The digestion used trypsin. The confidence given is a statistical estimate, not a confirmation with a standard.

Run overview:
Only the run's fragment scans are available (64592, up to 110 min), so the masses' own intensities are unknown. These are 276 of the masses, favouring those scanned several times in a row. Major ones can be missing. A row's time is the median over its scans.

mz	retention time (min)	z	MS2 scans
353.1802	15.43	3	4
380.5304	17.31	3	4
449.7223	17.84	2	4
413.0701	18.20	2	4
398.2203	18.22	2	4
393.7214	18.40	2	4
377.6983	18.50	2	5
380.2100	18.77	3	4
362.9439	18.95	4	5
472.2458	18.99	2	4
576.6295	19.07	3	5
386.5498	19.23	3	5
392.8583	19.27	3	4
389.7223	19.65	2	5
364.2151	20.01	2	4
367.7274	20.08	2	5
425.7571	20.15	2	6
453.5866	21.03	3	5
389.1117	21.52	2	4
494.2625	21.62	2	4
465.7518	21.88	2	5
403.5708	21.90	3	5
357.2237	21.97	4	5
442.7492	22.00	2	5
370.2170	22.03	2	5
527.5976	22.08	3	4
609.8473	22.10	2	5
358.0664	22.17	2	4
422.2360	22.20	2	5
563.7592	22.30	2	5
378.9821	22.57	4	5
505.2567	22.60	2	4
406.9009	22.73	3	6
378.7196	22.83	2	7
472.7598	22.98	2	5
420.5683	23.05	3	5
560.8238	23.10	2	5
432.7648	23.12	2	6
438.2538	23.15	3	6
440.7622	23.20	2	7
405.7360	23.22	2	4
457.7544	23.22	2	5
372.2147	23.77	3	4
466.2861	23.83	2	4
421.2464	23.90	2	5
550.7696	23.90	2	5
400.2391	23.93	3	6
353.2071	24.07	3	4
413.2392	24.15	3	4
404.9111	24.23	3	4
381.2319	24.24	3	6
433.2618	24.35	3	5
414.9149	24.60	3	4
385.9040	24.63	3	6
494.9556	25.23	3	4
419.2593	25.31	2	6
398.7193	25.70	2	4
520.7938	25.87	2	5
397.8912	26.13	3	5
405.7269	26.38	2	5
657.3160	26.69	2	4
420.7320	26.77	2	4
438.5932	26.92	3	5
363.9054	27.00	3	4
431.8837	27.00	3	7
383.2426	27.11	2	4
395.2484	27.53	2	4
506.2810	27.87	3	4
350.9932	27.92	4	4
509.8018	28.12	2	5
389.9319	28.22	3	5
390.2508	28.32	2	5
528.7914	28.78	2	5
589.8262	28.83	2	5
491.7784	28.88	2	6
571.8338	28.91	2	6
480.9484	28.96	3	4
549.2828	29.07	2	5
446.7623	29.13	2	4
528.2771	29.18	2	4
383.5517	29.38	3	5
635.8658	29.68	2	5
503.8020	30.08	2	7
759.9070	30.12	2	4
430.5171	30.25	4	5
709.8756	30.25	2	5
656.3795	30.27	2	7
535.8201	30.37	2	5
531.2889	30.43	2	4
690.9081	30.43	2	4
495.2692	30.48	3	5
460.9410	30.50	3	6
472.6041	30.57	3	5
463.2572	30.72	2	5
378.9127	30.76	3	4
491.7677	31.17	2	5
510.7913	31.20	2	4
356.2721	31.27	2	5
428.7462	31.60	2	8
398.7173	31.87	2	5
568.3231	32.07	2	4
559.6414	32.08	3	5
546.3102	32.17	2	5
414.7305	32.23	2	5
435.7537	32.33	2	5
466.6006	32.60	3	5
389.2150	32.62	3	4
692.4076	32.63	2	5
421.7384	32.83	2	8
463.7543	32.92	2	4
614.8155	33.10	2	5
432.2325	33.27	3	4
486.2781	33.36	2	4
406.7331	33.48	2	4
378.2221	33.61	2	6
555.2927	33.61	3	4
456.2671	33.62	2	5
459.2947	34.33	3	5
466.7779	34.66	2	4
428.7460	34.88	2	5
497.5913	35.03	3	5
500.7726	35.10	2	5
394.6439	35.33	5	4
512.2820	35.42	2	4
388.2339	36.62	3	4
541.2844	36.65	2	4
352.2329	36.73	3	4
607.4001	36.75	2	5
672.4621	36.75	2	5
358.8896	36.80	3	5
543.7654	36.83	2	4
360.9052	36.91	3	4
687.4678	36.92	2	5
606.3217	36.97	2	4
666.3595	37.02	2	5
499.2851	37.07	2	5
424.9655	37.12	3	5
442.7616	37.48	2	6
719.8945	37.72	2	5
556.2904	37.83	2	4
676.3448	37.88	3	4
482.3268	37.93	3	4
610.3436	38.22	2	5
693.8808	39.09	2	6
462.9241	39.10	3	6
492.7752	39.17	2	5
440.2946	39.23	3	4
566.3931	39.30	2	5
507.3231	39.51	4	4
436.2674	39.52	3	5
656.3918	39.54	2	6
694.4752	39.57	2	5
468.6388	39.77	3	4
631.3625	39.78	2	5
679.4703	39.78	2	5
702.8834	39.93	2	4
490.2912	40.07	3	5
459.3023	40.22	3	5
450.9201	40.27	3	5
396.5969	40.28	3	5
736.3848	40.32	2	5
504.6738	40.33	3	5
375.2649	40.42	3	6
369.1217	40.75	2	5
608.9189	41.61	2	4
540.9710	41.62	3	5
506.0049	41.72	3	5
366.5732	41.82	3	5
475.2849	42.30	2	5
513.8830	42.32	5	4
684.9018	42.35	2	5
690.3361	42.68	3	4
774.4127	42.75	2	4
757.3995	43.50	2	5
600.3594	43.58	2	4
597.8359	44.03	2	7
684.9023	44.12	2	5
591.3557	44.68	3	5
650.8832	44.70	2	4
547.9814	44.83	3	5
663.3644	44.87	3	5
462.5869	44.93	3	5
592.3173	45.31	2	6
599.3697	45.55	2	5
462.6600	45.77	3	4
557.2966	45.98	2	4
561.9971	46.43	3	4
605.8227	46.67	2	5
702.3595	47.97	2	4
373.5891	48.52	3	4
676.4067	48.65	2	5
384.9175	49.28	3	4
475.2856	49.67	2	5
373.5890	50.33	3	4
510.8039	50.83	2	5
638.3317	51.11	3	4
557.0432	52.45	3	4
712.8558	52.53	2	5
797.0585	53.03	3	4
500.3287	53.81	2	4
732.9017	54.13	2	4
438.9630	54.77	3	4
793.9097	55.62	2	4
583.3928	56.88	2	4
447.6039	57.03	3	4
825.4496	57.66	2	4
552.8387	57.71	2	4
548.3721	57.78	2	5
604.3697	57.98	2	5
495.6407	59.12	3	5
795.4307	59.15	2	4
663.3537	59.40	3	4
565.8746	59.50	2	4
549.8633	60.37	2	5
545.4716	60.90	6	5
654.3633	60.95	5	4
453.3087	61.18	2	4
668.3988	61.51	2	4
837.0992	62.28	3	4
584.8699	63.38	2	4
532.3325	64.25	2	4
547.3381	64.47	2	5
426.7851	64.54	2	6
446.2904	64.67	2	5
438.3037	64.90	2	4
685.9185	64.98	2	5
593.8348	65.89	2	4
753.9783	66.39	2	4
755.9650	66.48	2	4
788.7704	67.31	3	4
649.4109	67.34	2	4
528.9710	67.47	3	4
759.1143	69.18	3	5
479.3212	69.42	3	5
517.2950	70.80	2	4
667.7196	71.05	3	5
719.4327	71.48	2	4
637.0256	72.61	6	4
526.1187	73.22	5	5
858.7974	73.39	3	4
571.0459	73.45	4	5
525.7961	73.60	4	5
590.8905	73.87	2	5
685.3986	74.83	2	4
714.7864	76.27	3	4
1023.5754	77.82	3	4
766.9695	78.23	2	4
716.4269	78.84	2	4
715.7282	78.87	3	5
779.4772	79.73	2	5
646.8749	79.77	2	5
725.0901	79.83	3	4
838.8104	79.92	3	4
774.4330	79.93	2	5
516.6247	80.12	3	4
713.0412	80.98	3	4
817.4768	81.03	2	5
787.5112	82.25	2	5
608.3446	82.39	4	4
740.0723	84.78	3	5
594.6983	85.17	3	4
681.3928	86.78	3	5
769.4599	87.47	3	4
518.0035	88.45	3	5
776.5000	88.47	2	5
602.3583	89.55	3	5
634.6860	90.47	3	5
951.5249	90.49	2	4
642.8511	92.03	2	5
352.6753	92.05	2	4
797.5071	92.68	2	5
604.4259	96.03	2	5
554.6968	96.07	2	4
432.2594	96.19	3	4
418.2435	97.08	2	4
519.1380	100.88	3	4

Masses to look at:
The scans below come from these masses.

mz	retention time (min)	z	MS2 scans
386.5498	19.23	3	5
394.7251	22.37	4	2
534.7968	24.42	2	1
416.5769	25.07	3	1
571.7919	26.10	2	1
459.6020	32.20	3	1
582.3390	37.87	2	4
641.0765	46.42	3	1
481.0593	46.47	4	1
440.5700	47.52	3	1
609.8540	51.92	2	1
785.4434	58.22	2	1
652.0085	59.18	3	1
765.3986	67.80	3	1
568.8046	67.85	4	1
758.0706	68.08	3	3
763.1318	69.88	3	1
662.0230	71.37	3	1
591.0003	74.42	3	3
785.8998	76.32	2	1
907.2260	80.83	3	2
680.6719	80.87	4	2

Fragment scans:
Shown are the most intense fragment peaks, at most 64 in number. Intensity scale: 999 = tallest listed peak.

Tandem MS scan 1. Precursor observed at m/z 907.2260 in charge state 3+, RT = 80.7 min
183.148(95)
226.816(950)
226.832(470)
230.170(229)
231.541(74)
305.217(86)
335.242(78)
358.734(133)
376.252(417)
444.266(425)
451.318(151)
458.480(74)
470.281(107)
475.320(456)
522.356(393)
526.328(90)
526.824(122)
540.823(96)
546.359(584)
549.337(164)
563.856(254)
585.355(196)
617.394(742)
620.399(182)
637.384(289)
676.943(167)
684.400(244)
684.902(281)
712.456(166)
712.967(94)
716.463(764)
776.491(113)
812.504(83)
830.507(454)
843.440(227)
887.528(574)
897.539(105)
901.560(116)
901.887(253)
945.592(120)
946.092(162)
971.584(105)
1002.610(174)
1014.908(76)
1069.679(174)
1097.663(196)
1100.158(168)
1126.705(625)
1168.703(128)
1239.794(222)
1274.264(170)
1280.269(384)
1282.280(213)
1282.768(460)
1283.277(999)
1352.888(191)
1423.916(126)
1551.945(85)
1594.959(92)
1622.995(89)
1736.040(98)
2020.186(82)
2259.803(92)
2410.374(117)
Fragment annotation: whole tag 305.217 | b_1 376.252 | y_1 451.318 | b_2 475.320 | y_2 522.356 | b_3 546.359 | y_5²⁺ 563.856 | b_4 617.394 | y_6²⁺ 620.399 | y_3 637.384 | y_7²⁺ 676.943 | y_8²⁺ 712.456 | b_5 716.463 | y_9²⁺ 776.491 | b_6-H2O 812.504 | b_6 830.507 | b_7 887.528 | p-NH3³⁺ 901.560 | p-NH3³⁺ iso1 901.887 | y_13²⁺ 945.592 | y_13²⁺ iso1 946.092 | y_14²⁺ 1002.610 | y_4 1069.679 | b_9 1097.663 | y_5 1126.705 | b_10 1168.703 | y_6 1239.794 | y_7 1352.888 | y_8 1423.916 | y_10 1622.995
Rank 1: [TMTpro]-AVAAVNGPIAQALIGK[TMTpro]DAK[TMTpro]
Certainty: about even
Close rivals: [TMTpro]-AVAAVNGPIAQAILGK[TMTpro]DAK[TMTpro] (about even)
I/L variants: identical fragment masses.

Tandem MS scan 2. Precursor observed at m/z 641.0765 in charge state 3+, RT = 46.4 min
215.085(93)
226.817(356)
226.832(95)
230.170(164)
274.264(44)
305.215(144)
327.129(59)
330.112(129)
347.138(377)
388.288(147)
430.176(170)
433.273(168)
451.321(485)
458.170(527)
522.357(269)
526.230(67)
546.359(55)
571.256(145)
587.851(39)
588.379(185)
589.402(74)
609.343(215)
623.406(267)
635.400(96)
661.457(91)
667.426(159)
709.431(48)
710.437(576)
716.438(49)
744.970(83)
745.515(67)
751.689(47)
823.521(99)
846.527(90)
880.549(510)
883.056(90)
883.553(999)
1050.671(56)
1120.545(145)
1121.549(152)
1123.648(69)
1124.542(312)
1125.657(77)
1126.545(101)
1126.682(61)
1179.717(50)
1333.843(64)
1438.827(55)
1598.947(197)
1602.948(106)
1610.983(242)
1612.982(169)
Fragment annotation: whole tag 305.215 | b_1 433.273 | y_1 451.321 | b_2 546.359 | y_2 588.379 | p-NH3³⁺ 635.400 | b_6²⁺ 667.426 | y_3 716.438 | b_6 1333.843
Rank 1: [TMTpro]-QLNK[TMTpro]LQHK[TMTpro]
Certainty: highly likely

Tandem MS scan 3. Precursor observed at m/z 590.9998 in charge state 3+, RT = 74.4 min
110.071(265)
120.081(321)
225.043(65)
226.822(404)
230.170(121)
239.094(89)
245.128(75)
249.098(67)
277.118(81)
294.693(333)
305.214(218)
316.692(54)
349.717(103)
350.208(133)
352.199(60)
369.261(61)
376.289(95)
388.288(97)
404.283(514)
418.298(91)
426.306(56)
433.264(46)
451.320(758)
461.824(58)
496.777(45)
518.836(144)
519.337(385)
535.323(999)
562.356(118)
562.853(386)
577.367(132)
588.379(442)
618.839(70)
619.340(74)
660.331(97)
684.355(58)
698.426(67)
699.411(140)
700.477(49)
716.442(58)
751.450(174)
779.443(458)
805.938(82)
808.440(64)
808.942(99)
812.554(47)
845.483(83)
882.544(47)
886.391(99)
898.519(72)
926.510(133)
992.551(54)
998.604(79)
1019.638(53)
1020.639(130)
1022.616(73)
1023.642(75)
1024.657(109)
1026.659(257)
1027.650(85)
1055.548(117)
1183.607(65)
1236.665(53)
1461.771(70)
Fragment annotation: imm. H 110.071 | imm. F 120.081 | PF internal 245.128 | FE internal 277.118 | y_2²⁺ 294.693 | whole tag 305.214 | y_3-NH3²⁺ 350.208 | a_1 376.289 | b_1 404.283 | y_1 451.320 | y_5²⁺ 496.777 | b_2 535.323 | y_2 588.379 | y_7²⁺ 618.839 | y_7²⁺ iso1 619.340 | y_8²⁺ 684.355 | y_3-H2O 698.426 | y_3-NH3 699.411 | y_3 716.442 | a_4 751.450 | b_4 779.443 | y_4 845.483 | a_5 898.519 | b_5 926.510 | y_5 992.551 | b_6 1055.548 | b_7 1183.607 | y_7 1236.665
Rank 1: [TMTpro]-VMPFFEQHK[TMTpro]
Certainty: almost certain

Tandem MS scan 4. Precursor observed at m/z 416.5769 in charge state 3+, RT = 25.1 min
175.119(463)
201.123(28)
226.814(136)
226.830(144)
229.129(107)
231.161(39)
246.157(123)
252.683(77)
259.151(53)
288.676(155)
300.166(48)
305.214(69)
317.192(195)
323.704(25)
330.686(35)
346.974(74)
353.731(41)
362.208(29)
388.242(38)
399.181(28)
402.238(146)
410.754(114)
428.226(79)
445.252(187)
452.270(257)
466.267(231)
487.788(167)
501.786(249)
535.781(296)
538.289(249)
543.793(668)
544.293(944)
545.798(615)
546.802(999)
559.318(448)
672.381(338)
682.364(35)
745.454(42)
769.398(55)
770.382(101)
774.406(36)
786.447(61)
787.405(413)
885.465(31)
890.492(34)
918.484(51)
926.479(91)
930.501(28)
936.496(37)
Fragment annotation: y_1 175.119 | y_2-NH3 229.129 | b_1²⁺ 231.161 | y_2 246.157 | b_2²⁺ 288.676 | y_3-NH3 300.166 | whole tag 305.214 | y_3 317.192 | b_4²⁺ 402.238 | y_4-NH3 428.226 | y_4 445.252 | b_5²⁺ 466.267 | b_6²⁺ 501.786 | b_2-NH3 559.318 | y_6 672.381 | y_7-H2O 769.398 | y_7-NH3 770.382 | b_4-NH3 786.447 | y_7 787.405
Rank 1: [TMTpro]-RDLNQAAR
Certainty: almost certain

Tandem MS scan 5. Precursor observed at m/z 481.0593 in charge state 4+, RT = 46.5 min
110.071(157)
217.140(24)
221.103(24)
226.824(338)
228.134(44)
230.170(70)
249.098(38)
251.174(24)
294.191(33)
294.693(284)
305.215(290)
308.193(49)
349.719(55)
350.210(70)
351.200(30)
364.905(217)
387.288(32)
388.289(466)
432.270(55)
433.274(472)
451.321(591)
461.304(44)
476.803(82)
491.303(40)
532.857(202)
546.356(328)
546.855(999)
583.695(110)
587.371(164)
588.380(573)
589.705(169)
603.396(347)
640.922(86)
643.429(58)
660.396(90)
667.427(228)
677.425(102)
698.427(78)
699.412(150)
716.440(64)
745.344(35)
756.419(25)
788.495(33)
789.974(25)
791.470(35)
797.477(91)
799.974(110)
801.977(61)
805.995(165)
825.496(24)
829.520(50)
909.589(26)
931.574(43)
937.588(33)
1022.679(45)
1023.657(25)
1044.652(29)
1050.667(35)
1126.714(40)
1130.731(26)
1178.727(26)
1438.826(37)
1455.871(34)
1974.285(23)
The same neutral mass as scan 2, in a different charge state and at about the same time. The peaks in common include scan 2's b_1, b_2, b_6²⁺, y_1, y_2 and y_3.
Fragment annotation: imm. H 110.071 | LN internal 228.134 | y_2²⁺ 294.693 | whole tag 305.215 | y_3-NH3²⁺ 350.210 | b_1 433.274 | y_1 451.321 | p-NH3⁴⁺ 476.803 | b_2 546.356 | b_4²⁺ 546.855 | y_2 588.380 | b_5²⁺ 603.396 | b_3 660.396 | b_6²⁺ 667.427 | y_3-H2O 698.427 | y_3-NH3 699.412 | y_3 716.440 | NK[TMTpro]LQ internal 788.495 | y_4 829.520
Rank 1: [TMTpro]-QLNK[TMTpro]LQHK[TMTpro]
Certainty: almost certain

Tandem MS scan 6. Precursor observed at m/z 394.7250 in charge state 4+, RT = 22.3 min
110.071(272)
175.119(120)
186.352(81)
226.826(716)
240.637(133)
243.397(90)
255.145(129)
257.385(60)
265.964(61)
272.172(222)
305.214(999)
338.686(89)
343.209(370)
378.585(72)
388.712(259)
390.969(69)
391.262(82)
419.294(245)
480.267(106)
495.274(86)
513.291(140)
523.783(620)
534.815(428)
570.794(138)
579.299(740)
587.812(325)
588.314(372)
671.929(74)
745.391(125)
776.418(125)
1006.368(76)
Fragment annotation: imm. H 110.071 | y_1 175.119 | y_4²⁺ 240.637 | y_2-NH3 255.145 | y_2 272.172 | whole tag 305.214 | y_3 343.209 | y_7²⁺ 388.712 | y_4 480.267 | y_9²⁺ 495.274 | b_7²⁺ 513.291 | y_10²⁺ 523.783 | y_11-NH3²⁺ 579.299 | y_11²⁺ 587.812 | y_11²⁺ iso1 588.314 | y_7 776.418
Rank 1: [TMTpro]-PQGGRPQAHAPR
Certainty: almost certain

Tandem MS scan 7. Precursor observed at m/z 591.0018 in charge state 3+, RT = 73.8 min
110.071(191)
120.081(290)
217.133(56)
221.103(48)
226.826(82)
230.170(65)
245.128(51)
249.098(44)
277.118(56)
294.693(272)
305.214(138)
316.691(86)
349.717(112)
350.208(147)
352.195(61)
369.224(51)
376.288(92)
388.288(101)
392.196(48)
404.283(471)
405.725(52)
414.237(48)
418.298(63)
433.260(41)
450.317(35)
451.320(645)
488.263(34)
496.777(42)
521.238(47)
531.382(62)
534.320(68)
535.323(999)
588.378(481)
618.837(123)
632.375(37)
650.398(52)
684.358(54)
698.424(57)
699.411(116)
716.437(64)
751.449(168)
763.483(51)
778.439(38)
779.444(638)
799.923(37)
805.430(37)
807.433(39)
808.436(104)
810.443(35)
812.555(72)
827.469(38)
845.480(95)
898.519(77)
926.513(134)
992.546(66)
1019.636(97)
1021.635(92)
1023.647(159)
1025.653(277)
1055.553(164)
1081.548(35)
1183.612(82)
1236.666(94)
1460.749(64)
Same precursor as scan 3. The peaks in common include that scan's y_2²⁺, y_3, y_4, y_5, y_5²⁺, y_7, y_7²⁺ and y_8²⁺.
Fragment annotation: imm. H 110.071 | imm. F 120.081 | PF-CO internal 217.133 | PF internal 245.128 | FE internal 277.118 | y_2²⁺ 294.693 | whole tag 305.214 | y_3-NH3²⁺ 350.208 | a_1 376.288 | PFF internal 392.196 | b_1 404.283 | y_4-H2O²⁺ 414.237 | y_1 451.320 | y_5-NH3²⁺ 488.263 | y_5²⁺ 496.777 | PFFE internal 521.238 | b_2 535.323 | y_2 588.378 | y_7²⁺ 618.837 | b_3 632.375 | y_8²⁺ 684.358 | y_3-H2O 698.424 | y_3-NH3 699.411 | y_3 716.437 | a_4 751.449 | b_4 779.444 | y_4-H2O 827.469 | y_4 845.480 | a_5 898.519 | b_5 926.513 | y_5 992.546 | b_6 1055.553 | b_7 1183.612 | y_7 1236.666
Rank 1: [TMTpro]-VMPFFEQHK[TMTpro]
Certainty: almost certain
Looks chimeric with: [TMTpro]-ILPALPPR (2+, m/z 590.89): y_3 369.224 | b_2 531.382 | y_6 650.398 | y_7 763.483 | b_5 812.555

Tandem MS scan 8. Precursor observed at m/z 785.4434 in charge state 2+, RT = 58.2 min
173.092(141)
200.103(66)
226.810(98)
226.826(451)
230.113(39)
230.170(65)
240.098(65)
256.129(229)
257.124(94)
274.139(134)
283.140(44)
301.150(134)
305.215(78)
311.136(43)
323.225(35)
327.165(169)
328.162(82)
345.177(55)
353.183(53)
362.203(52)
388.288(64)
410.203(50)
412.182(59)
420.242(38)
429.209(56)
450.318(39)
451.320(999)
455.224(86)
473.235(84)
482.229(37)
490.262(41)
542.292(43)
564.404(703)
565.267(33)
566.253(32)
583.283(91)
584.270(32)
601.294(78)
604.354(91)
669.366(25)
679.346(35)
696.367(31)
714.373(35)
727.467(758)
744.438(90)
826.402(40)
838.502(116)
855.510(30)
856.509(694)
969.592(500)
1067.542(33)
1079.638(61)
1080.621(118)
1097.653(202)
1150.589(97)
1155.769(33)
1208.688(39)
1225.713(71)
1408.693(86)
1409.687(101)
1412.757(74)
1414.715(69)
Fragment annotation: b_2 173.092 | AQ internal 200.103 | b_3-H2O 256.129 | QQ internal 257.124 | b_3 274.139 | TAQ-H2O internal 283.140 | TAQ internal 301.150 | whole tag 305.215 | b_4-H2O 327.165 | AQQ internal 328.162 | b_4 345.177 | TAQQ internal 429.209 | y_1 451.320 | b_5-H2O 455.224 | b_5 473.235 | y_2 564.404 | b_6-H2O 583.283 | b_6-NH3 584.270 | b_6 601.294 | y_7-H2O²⁺ 604.354 | b_7-H2O 696.367 | b_7 714.373 | y_3 727.467 | b_8-NH3 826.402 | y_4-H2O 838.502 | y_4 856.509 | y_5 969.592 | y_6-H2O 1079.638 | y_6-NH3 1080.621 | y_6 1097.653 | y_7-NH3 1208.688 | y_7 1225.713
Rank 1: TATAQQLEYLK[TMTpro]
Certainty: almost certain

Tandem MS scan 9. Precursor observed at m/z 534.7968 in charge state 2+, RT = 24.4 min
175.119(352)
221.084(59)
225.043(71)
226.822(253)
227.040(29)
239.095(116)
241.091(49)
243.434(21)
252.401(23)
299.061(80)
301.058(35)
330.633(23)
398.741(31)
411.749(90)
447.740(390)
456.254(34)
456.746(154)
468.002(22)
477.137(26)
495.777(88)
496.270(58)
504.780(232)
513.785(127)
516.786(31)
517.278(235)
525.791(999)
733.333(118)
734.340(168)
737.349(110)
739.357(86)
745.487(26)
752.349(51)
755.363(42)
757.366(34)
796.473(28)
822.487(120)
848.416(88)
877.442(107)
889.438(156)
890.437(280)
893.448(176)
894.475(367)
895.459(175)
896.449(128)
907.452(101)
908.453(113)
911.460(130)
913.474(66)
Fragment annotation: nothing assigned
Rank 1: not identified

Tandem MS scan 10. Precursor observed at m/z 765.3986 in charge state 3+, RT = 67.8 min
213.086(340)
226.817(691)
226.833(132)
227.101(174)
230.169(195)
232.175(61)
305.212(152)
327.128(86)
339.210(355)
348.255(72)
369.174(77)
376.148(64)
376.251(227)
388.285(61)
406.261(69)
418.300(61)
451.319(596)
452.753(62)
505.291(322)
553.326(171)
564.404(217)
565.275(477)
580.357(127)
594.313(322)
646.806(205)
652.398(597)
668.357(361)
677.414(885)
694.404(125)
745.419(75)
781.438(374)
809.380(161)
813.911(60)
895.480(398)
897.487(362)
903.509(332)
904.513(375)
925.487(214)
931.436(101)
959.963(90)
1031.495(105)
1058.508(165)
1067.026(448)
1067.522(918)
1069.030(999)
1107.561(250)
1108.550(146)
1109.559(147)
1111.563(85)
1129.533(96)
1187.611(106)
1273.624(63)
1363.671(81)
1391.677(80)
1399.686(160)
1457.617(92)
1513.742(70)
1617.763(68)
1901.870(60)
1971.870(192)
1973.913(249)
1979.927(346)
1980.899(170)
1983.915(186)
Fragment annotation: nothing assigned
Rank 1: unassigned

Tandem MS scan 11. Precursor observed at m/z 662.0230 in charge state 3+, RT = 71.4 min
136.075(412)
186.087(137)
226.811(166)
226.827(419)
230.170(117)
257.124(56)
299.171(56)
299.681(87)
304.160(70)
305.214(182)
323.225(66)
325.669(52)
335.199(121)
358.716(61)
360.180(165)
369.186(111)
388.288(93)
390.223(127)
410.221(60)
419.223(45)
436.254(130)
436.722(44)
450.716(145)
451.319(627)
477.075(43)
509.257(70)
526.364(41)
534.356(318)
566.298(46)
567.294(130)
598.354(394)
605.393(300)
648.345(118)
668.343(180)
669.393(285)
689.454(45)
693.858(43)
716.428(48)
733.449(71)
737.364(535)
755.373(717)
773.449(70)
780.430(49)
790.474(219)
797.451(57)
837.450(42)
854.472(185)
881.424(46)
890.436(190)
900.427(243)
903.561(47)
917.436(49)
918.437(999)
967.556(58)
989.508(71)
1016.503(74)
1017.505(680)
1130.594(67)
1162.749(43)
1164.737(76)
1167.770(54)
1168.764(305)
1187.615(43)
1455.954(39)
Fragment annotation: imm. Y 136.075 | GQ internal 186.087 | GQA internal 257.124 | IGQ internal 299.171 | y_2²⁺ 299.681 | whole tag 305.214 | y_3²⁺ 335.199 | y_5-NH3²⁺ 419.223 | b_1 436.254 | y_1 451.319 | y_2-CH4SO 534.356 | b_2 567.294 | y_2 598.354 | y_3-CH4SO 605.393 | b_3 668.343 | y_3 669.393 | y_4-CH4SO 733.449 | b_4-H2O 737.364 | b_4 755.373 | y_4-NH3 780.430 | y_5-CH4SO 790.474 | y_4 797.451 | y_5-NH3 837.450 | y_5 854.472 | b_5-H2O 900.427 | y_6-CH4SO 903.561 | b_5 918.437 | y_6 967.556 | a_6 989.508 | b_6 1017.505 | b_7 1130.594 | b_8 1187.615
Rank 1: [TMTpro]-MMTSYVIGQAM[Oxidation]K[TMTpro]
Certainty: almost certain

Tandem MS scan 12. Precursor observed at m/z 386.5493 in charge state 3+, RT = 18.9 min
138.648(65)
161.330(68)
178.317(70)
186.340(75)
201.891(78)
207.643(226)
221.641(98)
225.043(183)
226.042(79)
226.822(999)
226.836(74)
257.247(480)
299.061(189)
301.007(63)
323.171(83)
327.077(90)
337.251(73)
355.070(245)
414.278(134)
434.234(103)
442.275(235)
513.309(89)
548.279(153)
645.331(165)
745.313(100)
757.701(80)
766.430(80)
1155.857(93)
Fragment annotation: b_1²⁺ 221.641 | y_6²⁺ 323.171 | a_1 414.278 | y_4 434.234 | b_1 442.275 | b_2 513.309 | y_5 548.279 | y_6 645.331
Rank 1: [TMTpro]-HAPNTGTR
Certainty: more likely than not

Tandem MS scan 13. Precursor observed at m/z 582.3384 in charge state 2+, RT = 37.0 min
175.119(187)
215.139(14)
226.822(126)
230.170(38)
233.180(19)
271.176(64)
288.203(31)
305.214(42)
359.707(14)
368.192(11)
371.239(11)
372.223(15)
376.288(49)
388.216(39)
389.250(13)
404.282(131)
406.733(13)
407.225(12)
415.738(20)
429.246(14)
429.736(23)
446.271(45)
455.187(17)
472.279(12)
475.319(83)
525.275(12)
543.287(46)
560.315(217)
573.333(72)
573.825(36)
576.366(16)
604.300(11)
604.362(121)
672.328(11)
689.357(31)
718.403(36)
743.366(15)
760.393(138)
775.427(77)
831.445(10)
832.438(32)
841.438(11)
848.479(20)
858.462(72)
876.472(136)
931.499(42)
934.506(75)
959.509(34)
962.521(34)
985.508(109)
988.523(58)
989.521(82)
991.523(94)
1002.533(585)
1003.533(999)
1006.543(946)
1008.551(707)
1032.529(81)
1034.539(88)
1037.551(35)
Fragment annotation: y_1 175.119 | y_2-NH3 271.176 | y_2 288.203 | whole tag 305.214 | y_3-H2O 371.239 | y_3-NH3 372.223 | a_1 376.288 | y_3 389.250 | b_1 404.282 | y_4-NH3 429.246 | y_4 446.271 | b_2 475.319 | y_5-NH3 543.287 | y_5 560.315 | p-H2O²⁺ 573.333 | p-NH3²⁺ 573.825 | a_3 576.366 | b_3 604.362 | y_6-NH3 672.328 | y_6 689.357 | b_4 718.403 | y_7-NH3 743.366 | y_7 760.393 | b_5 775.427 | a_6 848.479 | b_6-H2O 858.462 | b_6 876.472
Rank 1: [TMTpro]-VAENGTIR
Certainty: almost certain

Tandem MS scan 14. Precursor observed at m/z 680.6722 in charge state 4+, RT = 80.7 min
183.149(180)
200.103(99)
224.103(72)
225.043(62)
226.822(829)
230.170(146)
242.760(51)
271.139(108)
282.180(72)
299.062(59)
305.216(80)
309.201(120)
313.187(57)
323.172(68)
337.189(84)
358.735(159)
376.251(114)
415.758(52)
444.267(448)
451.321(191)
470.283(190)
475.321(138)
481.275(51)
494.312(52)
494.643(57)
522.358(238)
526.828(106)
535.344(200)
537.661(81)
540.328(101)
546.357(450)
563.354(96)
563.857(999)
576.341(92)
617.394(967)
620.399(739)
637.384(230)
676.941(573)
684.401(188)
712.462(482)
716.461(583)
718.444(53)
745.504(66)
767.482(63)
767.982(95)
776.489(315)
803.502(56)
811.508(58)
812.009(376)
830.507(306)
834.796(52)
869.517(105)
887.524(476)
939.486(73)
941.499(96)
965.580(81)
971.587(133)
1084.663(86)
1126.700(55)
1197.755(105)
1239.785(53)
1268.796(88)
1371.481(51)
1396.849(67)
Fragment annotation: AQ internal 200.103 | VNG internal 271.139 | PIA internal 282.180 | whole tag 305.216 | IAQ internal 313.187 | b_1 376.251 | y_1 451.321 | b_2 475.321 | PIAQA internal 481.275 | y_2 522.358 | y_4-NH3²⁺ 526.828 | y_4²⁺ 535.344 | b_3 546.357 | y_5²⁺ 563.857 | b_4 617.394 | y_6²⁺ 620.399 | y_3 637.384 | y_7²⁺ 676.941 | y_8²⁺ 712.462 | b_5 716.461 | IGK[TMTpro]D internal 718.444 | y_9-H2O²⁺ 767.482 | y_9-NH3²⁺ 767.982 | y_9²⁺ 776.489 | y_10-NH3²⁺ 803.502 | y_10²⁺ 812.009 | b_6 830.507 | b_7-H2O 869.517 | b_7 887.524 | y_5 1126.700 | y_6 1239.785
Rank 1: [TMTpro]-AVAAVNGPIAQALIGK[TMTpro]DAK[TMTpro]
Certainty: about even
Close rivals: [TMTpro]-AVAAVNGPIAQAILGK[TMTpro]DAK[TMTpro] (about even)
I/L variants: identical fragment masses.

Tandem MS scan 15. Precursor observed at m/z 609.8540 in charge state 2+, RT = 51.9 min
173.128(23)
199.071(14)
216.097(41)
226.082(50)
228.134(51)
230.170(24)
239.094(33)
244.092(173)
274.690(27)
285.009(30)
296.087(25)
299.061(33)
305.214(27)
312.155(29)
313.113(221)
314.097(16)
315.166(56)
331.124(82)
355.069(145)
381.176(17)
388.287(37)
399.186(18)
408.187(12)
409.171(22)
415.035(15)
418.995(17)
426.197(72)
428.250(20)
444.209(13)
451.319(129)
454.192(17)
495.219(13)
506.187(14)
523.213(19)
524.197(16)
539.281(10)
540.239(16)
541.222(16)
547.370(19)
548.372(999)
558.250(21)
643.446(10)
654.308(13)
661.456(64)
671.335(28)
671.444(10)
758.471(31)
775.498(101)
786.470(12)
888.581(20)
Fragment annotation: a_2 216.097 | b_2-H2O 226.082 | IN internal 228.134 | b_2 244.092 | whole tag 305.214 | b_3-H2O 313.113 | b_3-NH3 314.097 | SIN internal 315.166 | b_3 331.124 | b_4-H2O 426.197 | SINL internal 428.250 | b_4 444.209 | y_1 451.319 | b_5-H2O 540.239 | b_5-NH3 541.222 | y_2 548.372 | b_5 558.250 | y_3-H2O 643.446 | b_6-NH3 654.308 | y_3 661.456 | b_6 671.335 | y_4-NH3 758.471 | y_4 775.498 | y_5 888.581
Rank 1: NESINLPK[TMTpro]
Certainty: almost certain

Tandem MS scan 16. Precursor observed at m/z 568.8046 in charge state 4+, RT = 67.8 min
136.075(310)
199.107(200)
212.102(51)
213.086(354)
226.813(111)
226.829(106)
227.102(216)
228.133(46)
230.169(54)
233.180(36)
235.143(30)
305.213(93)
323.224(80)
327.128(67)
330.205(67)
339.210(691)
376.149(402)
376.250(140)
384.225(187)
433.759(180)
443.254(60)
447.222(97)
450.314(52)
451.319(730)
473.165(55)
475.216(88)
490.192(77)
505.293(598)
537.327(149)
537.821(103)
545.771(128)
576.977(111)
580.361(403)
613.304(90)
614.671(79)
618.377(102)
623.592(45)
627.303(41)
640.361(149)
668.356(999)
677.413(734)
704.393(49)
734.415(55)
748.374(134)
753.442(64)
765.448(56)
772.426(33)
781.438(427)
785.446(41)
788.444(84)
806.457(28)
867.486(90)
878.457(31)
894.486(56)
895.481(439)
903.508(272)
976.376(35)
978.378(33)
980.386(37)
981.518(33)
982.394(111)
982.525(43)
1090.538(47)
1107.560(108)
Fragment annotation: imm. Y 136.075 | PE-CO internal 199.107 | NP internal 212.102 | PD internal 213.086 | PE internal 227.102 | IN internal 228.133 | whole tag 305.213 | NPD internal 327.128 | y_3-H2O²⁺ 330.205 | y_3²⁺ 339.210 | PDY internal 376.149 | b_1 376.250 | y_5-H2O²⁺ 443.254 | y_1 451.319 | PDYV internal 475.216 | NPDY internal 490.192 | b_2 505.293 | y_2 580.361 | a_3 640.361 | b_3 668.356 | y_3 677.413 | a_4 753.442 | b_4 781.438 | y_4-H2O 788.444 | y_4 806.457 | a_5 867.486 | b_5-NH3 878.457 | b_5 895.481 | y_5 903.508 | b_7-NH3 1090.538 | b_7 1107.560
Rank 1: [TMTpro]-AEYINPDYVPEPEK[TMTpro]
Certainty: almost certain

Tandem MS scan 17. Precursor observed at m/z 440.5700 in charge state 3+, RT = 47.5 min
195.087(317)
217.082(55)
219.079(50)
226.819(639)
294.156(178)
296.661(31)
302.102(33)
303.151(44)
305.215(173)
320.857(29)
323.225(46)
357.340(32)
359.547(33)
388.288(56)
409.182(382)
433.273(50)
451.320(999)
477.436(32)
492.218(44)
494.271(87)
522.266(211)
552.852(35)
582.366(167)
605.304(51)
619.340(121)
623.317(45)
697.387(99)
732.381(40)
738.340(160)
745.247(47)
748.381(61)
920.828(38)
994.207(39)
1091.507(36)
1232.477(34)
Fragment annotation: b_2 195.087 | TD internal 217.082 | b_3 294.156 | whole tag 305.215 | b_4 409.182 | y_1 451.320 | a_5 494.271 | b_5 522.266 | y_2 582.366 | b_6-H2O 605.304 | b_6 623.317 | y_3 697.387 | b_7 738.340
Rank 1: GHVDLTDMK[TMTpro]
Certainty: almost certain

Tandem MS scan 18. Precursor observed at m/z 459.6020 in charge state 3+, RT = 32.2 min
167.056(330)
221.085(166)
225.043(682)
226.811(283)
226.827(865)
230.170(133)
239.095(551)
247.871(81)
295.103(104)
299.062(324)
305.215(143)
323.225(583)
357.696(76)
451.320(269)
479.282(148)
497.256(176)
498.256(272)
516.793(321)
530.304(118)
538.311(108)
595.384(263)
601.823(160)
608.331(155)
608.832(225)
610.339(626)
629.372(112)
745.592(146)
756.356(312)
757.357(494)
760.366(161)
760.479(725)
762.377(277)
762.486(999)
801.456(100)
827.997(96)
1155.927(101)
Fragment annotation: whole tag 305.215 | y_9²⁺ 479.282 | b_7²⁺ 516.793 | y_5 530.304 | y_6 629.372 | y_8 801.456
Rank 1: [TMTpro]-DRATVANAVR
Certainty: highly likely

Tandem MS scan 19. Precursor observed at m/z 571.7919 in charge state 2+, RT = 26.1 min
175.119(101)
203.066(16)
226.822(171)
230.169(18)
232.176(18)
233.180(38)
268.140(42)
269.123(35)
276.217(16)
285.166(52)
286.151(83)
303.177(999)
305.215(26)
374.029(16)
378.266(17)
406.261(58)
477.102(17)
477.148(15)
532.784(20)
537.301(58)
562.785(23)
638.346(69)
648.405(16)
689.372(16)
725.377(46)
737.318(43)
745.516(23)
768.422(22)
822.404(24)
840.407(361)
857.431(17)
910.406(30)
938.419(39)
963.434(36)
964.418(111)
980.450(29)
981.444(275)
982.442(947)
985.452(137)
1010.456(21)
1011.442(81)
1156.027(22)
Fragment annotation: y_1 175.119 | SD internal 203.066 | y_2-H2O 285.166 | y_2-NH3 286.151 | y_2 303.177 | whole tag 305.215 | a_1 378.266 | b_1 406.261 | b_2 537.301 | p-H2O²⁺ 562.785 | b_3 638.346 | b_4 725.377 | y_6 737.318 | b_5-H2O 822.404 | b_5 840.407
Rank 1: [TMTpro]-TMTSDQR
Certainty: almost certain

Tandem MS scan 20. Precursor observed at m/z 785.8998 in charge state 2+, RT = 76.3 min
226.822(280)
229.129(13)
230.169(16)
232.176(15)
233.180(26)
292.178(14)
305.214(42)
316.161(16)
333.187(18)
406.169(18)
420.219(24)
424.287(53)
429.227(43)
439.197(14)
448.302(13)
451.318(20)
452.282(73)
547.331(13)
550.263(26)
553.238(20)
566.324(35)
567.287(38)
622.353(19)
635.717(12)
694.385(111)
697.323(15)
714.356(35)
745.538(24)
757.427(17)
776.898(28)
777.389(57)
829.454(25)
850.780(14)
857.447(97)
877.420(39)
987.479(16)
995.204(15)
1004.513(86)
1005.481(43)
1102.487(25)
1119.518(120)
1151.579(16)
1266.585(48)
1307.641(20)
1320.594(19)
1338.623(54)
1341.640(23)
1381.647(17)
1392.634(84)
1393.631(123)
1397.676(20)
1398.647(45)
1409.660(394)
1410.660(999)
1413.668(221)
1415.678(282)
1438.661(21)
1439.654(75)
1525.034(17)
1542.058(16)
Fragment annotation: y_2-NH3 229.129 | whole tag 305.214 | y_3-NH3 316.161 | y_3 333.187 | NQY internal 406.169 | y_4 420.219 | a_1 424.287 | QYF internal 439.197 | b_1 452.282 | y_5-NH3 550.263 | NQYF internal 553.238 | b_2 566.324 | y_5 567.287 | b_3 694.385 | y_6-NH3 697.323 | y_6 714.356 | p-H2O²⁺ 776.898 | p-NH3²⁺ 777.389 | a_4 829.454 | b_4 857.447 | y_7 877.420 | b_5-NH3 987.479 | b_5 1004.513 | y_8 1005.481 | y_9-NH3 1102.487 | y_9 1119.518 | b_6 1151.579 | b_8-H2O 1307.641
Rank 1: [TMTpro]-FNQYFFSSAR
Certainty: almost certain

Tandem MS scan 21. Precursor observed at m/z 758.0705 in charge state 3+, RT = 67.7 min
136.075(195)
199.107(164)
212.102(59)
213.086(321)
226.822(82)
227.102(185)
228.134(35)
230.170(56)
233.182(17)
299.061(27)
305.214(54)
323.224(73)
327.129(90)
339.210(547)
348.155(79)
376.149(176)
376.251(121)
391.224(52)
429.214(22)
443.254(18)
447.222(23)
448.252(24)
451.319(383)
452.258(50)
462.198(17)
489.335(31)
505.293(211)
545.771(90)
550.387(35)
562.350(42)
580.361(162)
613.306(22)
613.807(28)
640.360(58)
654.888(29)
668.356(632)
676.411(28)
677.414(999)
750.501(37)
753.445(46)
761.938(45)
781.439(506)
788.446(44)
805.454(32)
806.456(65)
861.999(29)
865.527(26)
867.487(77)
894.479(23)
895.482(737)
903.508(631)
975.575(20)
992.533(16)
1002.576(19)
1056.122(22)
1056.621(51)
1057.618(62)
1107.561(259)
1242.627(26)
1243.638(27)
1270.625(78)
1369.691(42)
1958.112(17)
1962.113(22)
The same neutral mass as scan 16, at another charge and at about the same time. Shared peaks include that scan's b_5, b_7, y_1, y_2, y_3, y_3²⁺, y_4 and y_5.
Fragment annotation: imm. Y 136.075 | PE-CO internal 199.107 | NP internal 212.102 | PD internal 213.086 | PE internal 227.102 | IN internal 228.134 | whole tag 305.214 | NPD internal 327.129 | y_3²⁺ 339.210 | PDY internal 376.149 | b_1 376.251 | y_5-H2O²⁺ 443.254 | y_1 451.319 | y_5²⁺ 452.258 | b_2 505.293 | y_2-H2O 562.350 | y_2 580.361 | a_3 640.360 | b_3 668.356 | y_3 677.414 | a_4 753.445 | b_4 781.439 | y_4-H2O 788.446 | y_4 806.456 | a_5 867.487 | b_5 895.482 | y_5 903.508 | b_6 992.533 | y_6 1002.576 | b_7 1107.561 | a_8 1242.627 | a_8 iso1 1243.638 | b_8 1270.625 | b_9 1369.691
Rank 1: [TMTpro]-AEYINPDYVPEPEK[TMTpro]
Certainty: almost certain

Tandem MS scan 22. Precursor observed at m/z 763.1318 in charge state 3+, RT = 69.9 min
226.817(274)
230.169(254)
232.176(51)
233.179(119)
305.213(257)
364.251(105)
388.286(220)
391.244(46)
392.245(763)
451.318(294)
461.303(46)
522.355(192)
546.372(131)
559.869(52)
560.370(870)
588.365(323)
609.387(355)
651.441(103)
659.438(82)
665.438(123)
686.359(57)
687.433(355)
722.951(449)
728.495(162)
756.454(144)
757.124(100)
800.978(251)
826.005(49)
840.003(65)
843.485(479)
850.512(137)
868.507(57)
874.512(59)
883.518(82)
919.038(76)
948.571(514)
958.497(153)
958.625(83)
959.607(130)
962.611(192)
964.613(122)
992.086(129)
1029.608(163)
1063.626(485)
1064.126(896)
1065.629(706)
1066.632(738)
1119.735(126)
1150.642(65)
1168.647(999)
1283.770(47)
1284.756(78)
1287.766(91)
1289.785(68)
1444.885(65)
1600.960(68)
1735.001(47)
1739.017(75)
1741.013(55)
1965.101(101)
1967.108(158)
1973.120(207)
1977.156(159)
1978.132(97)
Fragment annotation: whole tag 305.213 | a_1 364.251 | b_1 392.245 | y_1 451.318 | a_2 461.303 | y_2 522.355 | b_5²⁺ 560.370 | b_3 588.365 | y_3 609.387 | a_4 659.438 | b_7²⁺ 665.438 | b_4 687.433 | b_8²⁺ 722.951 | PVVK[TMTpro] internal 728.495 | y_4 756.454 | p-H2O³⁺ 757.124 | y_9²⁺ 800.978 | b_10²⁺ 840.003 | y_5 843.485 | y_10²⁺ 850.512 | b_11-H2O²⁺ 874.512 | b_11²⁺ 883.518 | b_12²⁺ 919.038 | y_12²⁺ 948.571 | b_5 1119.735 | y_8-H2O 1150.642 | y_8 1168.647 | b_8 1444.885 | y_9 1600.960
Rank 1: [TMTpro]-SPVVK[TMTpro]PLDSFSAK[TMTpro]
Certainty: almost certain

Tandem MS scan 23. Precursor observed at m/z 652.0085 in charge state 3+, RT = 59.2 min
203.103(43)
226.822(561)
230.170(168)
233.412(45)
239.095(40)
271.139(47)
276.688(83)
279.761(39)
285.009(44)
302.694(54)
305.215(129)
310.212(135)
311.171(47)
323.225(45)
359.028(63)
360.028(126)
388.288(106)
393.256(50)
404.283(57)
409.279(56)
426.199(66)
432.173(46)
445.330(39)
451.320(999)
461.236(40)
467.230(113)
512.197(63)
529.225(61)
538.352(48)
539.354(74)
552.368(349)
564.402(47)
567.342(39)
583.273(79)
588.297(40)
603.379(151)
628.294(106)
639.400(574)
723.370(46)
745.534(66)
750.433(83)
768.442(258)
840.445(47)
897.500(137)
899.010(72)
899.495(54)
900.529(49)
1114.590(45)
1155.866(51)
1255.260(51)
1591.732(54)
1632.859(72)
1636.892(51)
Fragment annotation: b_2 203.103 | y_2²⁺ 276.688 | whole tag 305.215 | PVL internal 310.212 | NPV internal 311.171 | PVLV internal 409.279 | DNPV internal 426.199 | b_4 432.173 | y_1 451.320 | b_5-NH3 512.197 | b_5 529.225 | y_2 552.368 | b_6 628.294 | y_3 639.400 | b_7-H2O 723.370 | y_4-H2O 750.433 | y_4 768.442 | b_8 840.445 | y_13 1636.892
Rank 1: TTDNPVLVGTGMESTK[TMTpro]
Certainty: almost certain

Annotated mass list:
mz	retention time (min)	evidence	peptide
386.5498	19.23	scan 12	[TMTpro]-HAPNTGTR (uncertain)
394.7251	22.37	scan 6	[TMTpro]-PQGGRPQAHAPR
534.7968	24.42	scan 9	not assigned
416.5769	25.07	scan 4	[TMTpro]-RDLNQAAR
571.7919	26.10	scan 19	[TMTpro]-TMTSDQR
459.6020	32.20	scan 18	[TMTpro]-DRATVANAVR
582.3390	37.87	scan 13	[TMTpro]-VAENGTIR
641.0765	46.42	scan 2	[TMTpro]-QLNK[TMTpro]LQHK[TMTpro]
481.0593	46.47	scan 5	[TMTpro]-QLNK[TMTpro]LQHK[TMTpro]
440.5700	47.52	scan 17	GHVDLTDMK[TMTpro]
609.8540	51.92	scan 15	NESINLPK[TMTpro]
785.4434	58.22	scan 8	TATAQQLEYLK[TMTpro]
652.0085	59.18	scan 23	TTDNPVLVGTGMESTK[TMTpro]
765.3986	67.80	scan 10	not assigned
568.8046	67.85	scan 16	[TMTpro]-AEYINPDYVPEPEK[TMTpro]
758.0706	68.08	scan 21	[TMTpro]-AEYINPDYVPEPEK[TMTpro]
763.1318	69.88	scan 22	[TMTpro]-SPVVK[TMTpro]PLDSFSAK[TMTpro]
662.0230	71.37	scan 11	[TMTpro]-MMTSYVIGQAM[Oxidation]K[TMTpro]
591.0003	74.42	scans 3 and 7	[TMTpro]-VMPFFEQHK[TMTpro]
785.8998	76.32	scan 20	[TMTpro]-FNQYFFSSAR
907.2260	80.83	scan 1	[TMTpro]-AVAAVNGPIAQALIGK[TMTpro]DAK[TMTpro] (I or L uncertain)
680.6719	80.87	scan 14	[TMTpro]-AVAAVNGPIAQALIGK[TMTpro]DAK[TMTpro] (I or L uncertain)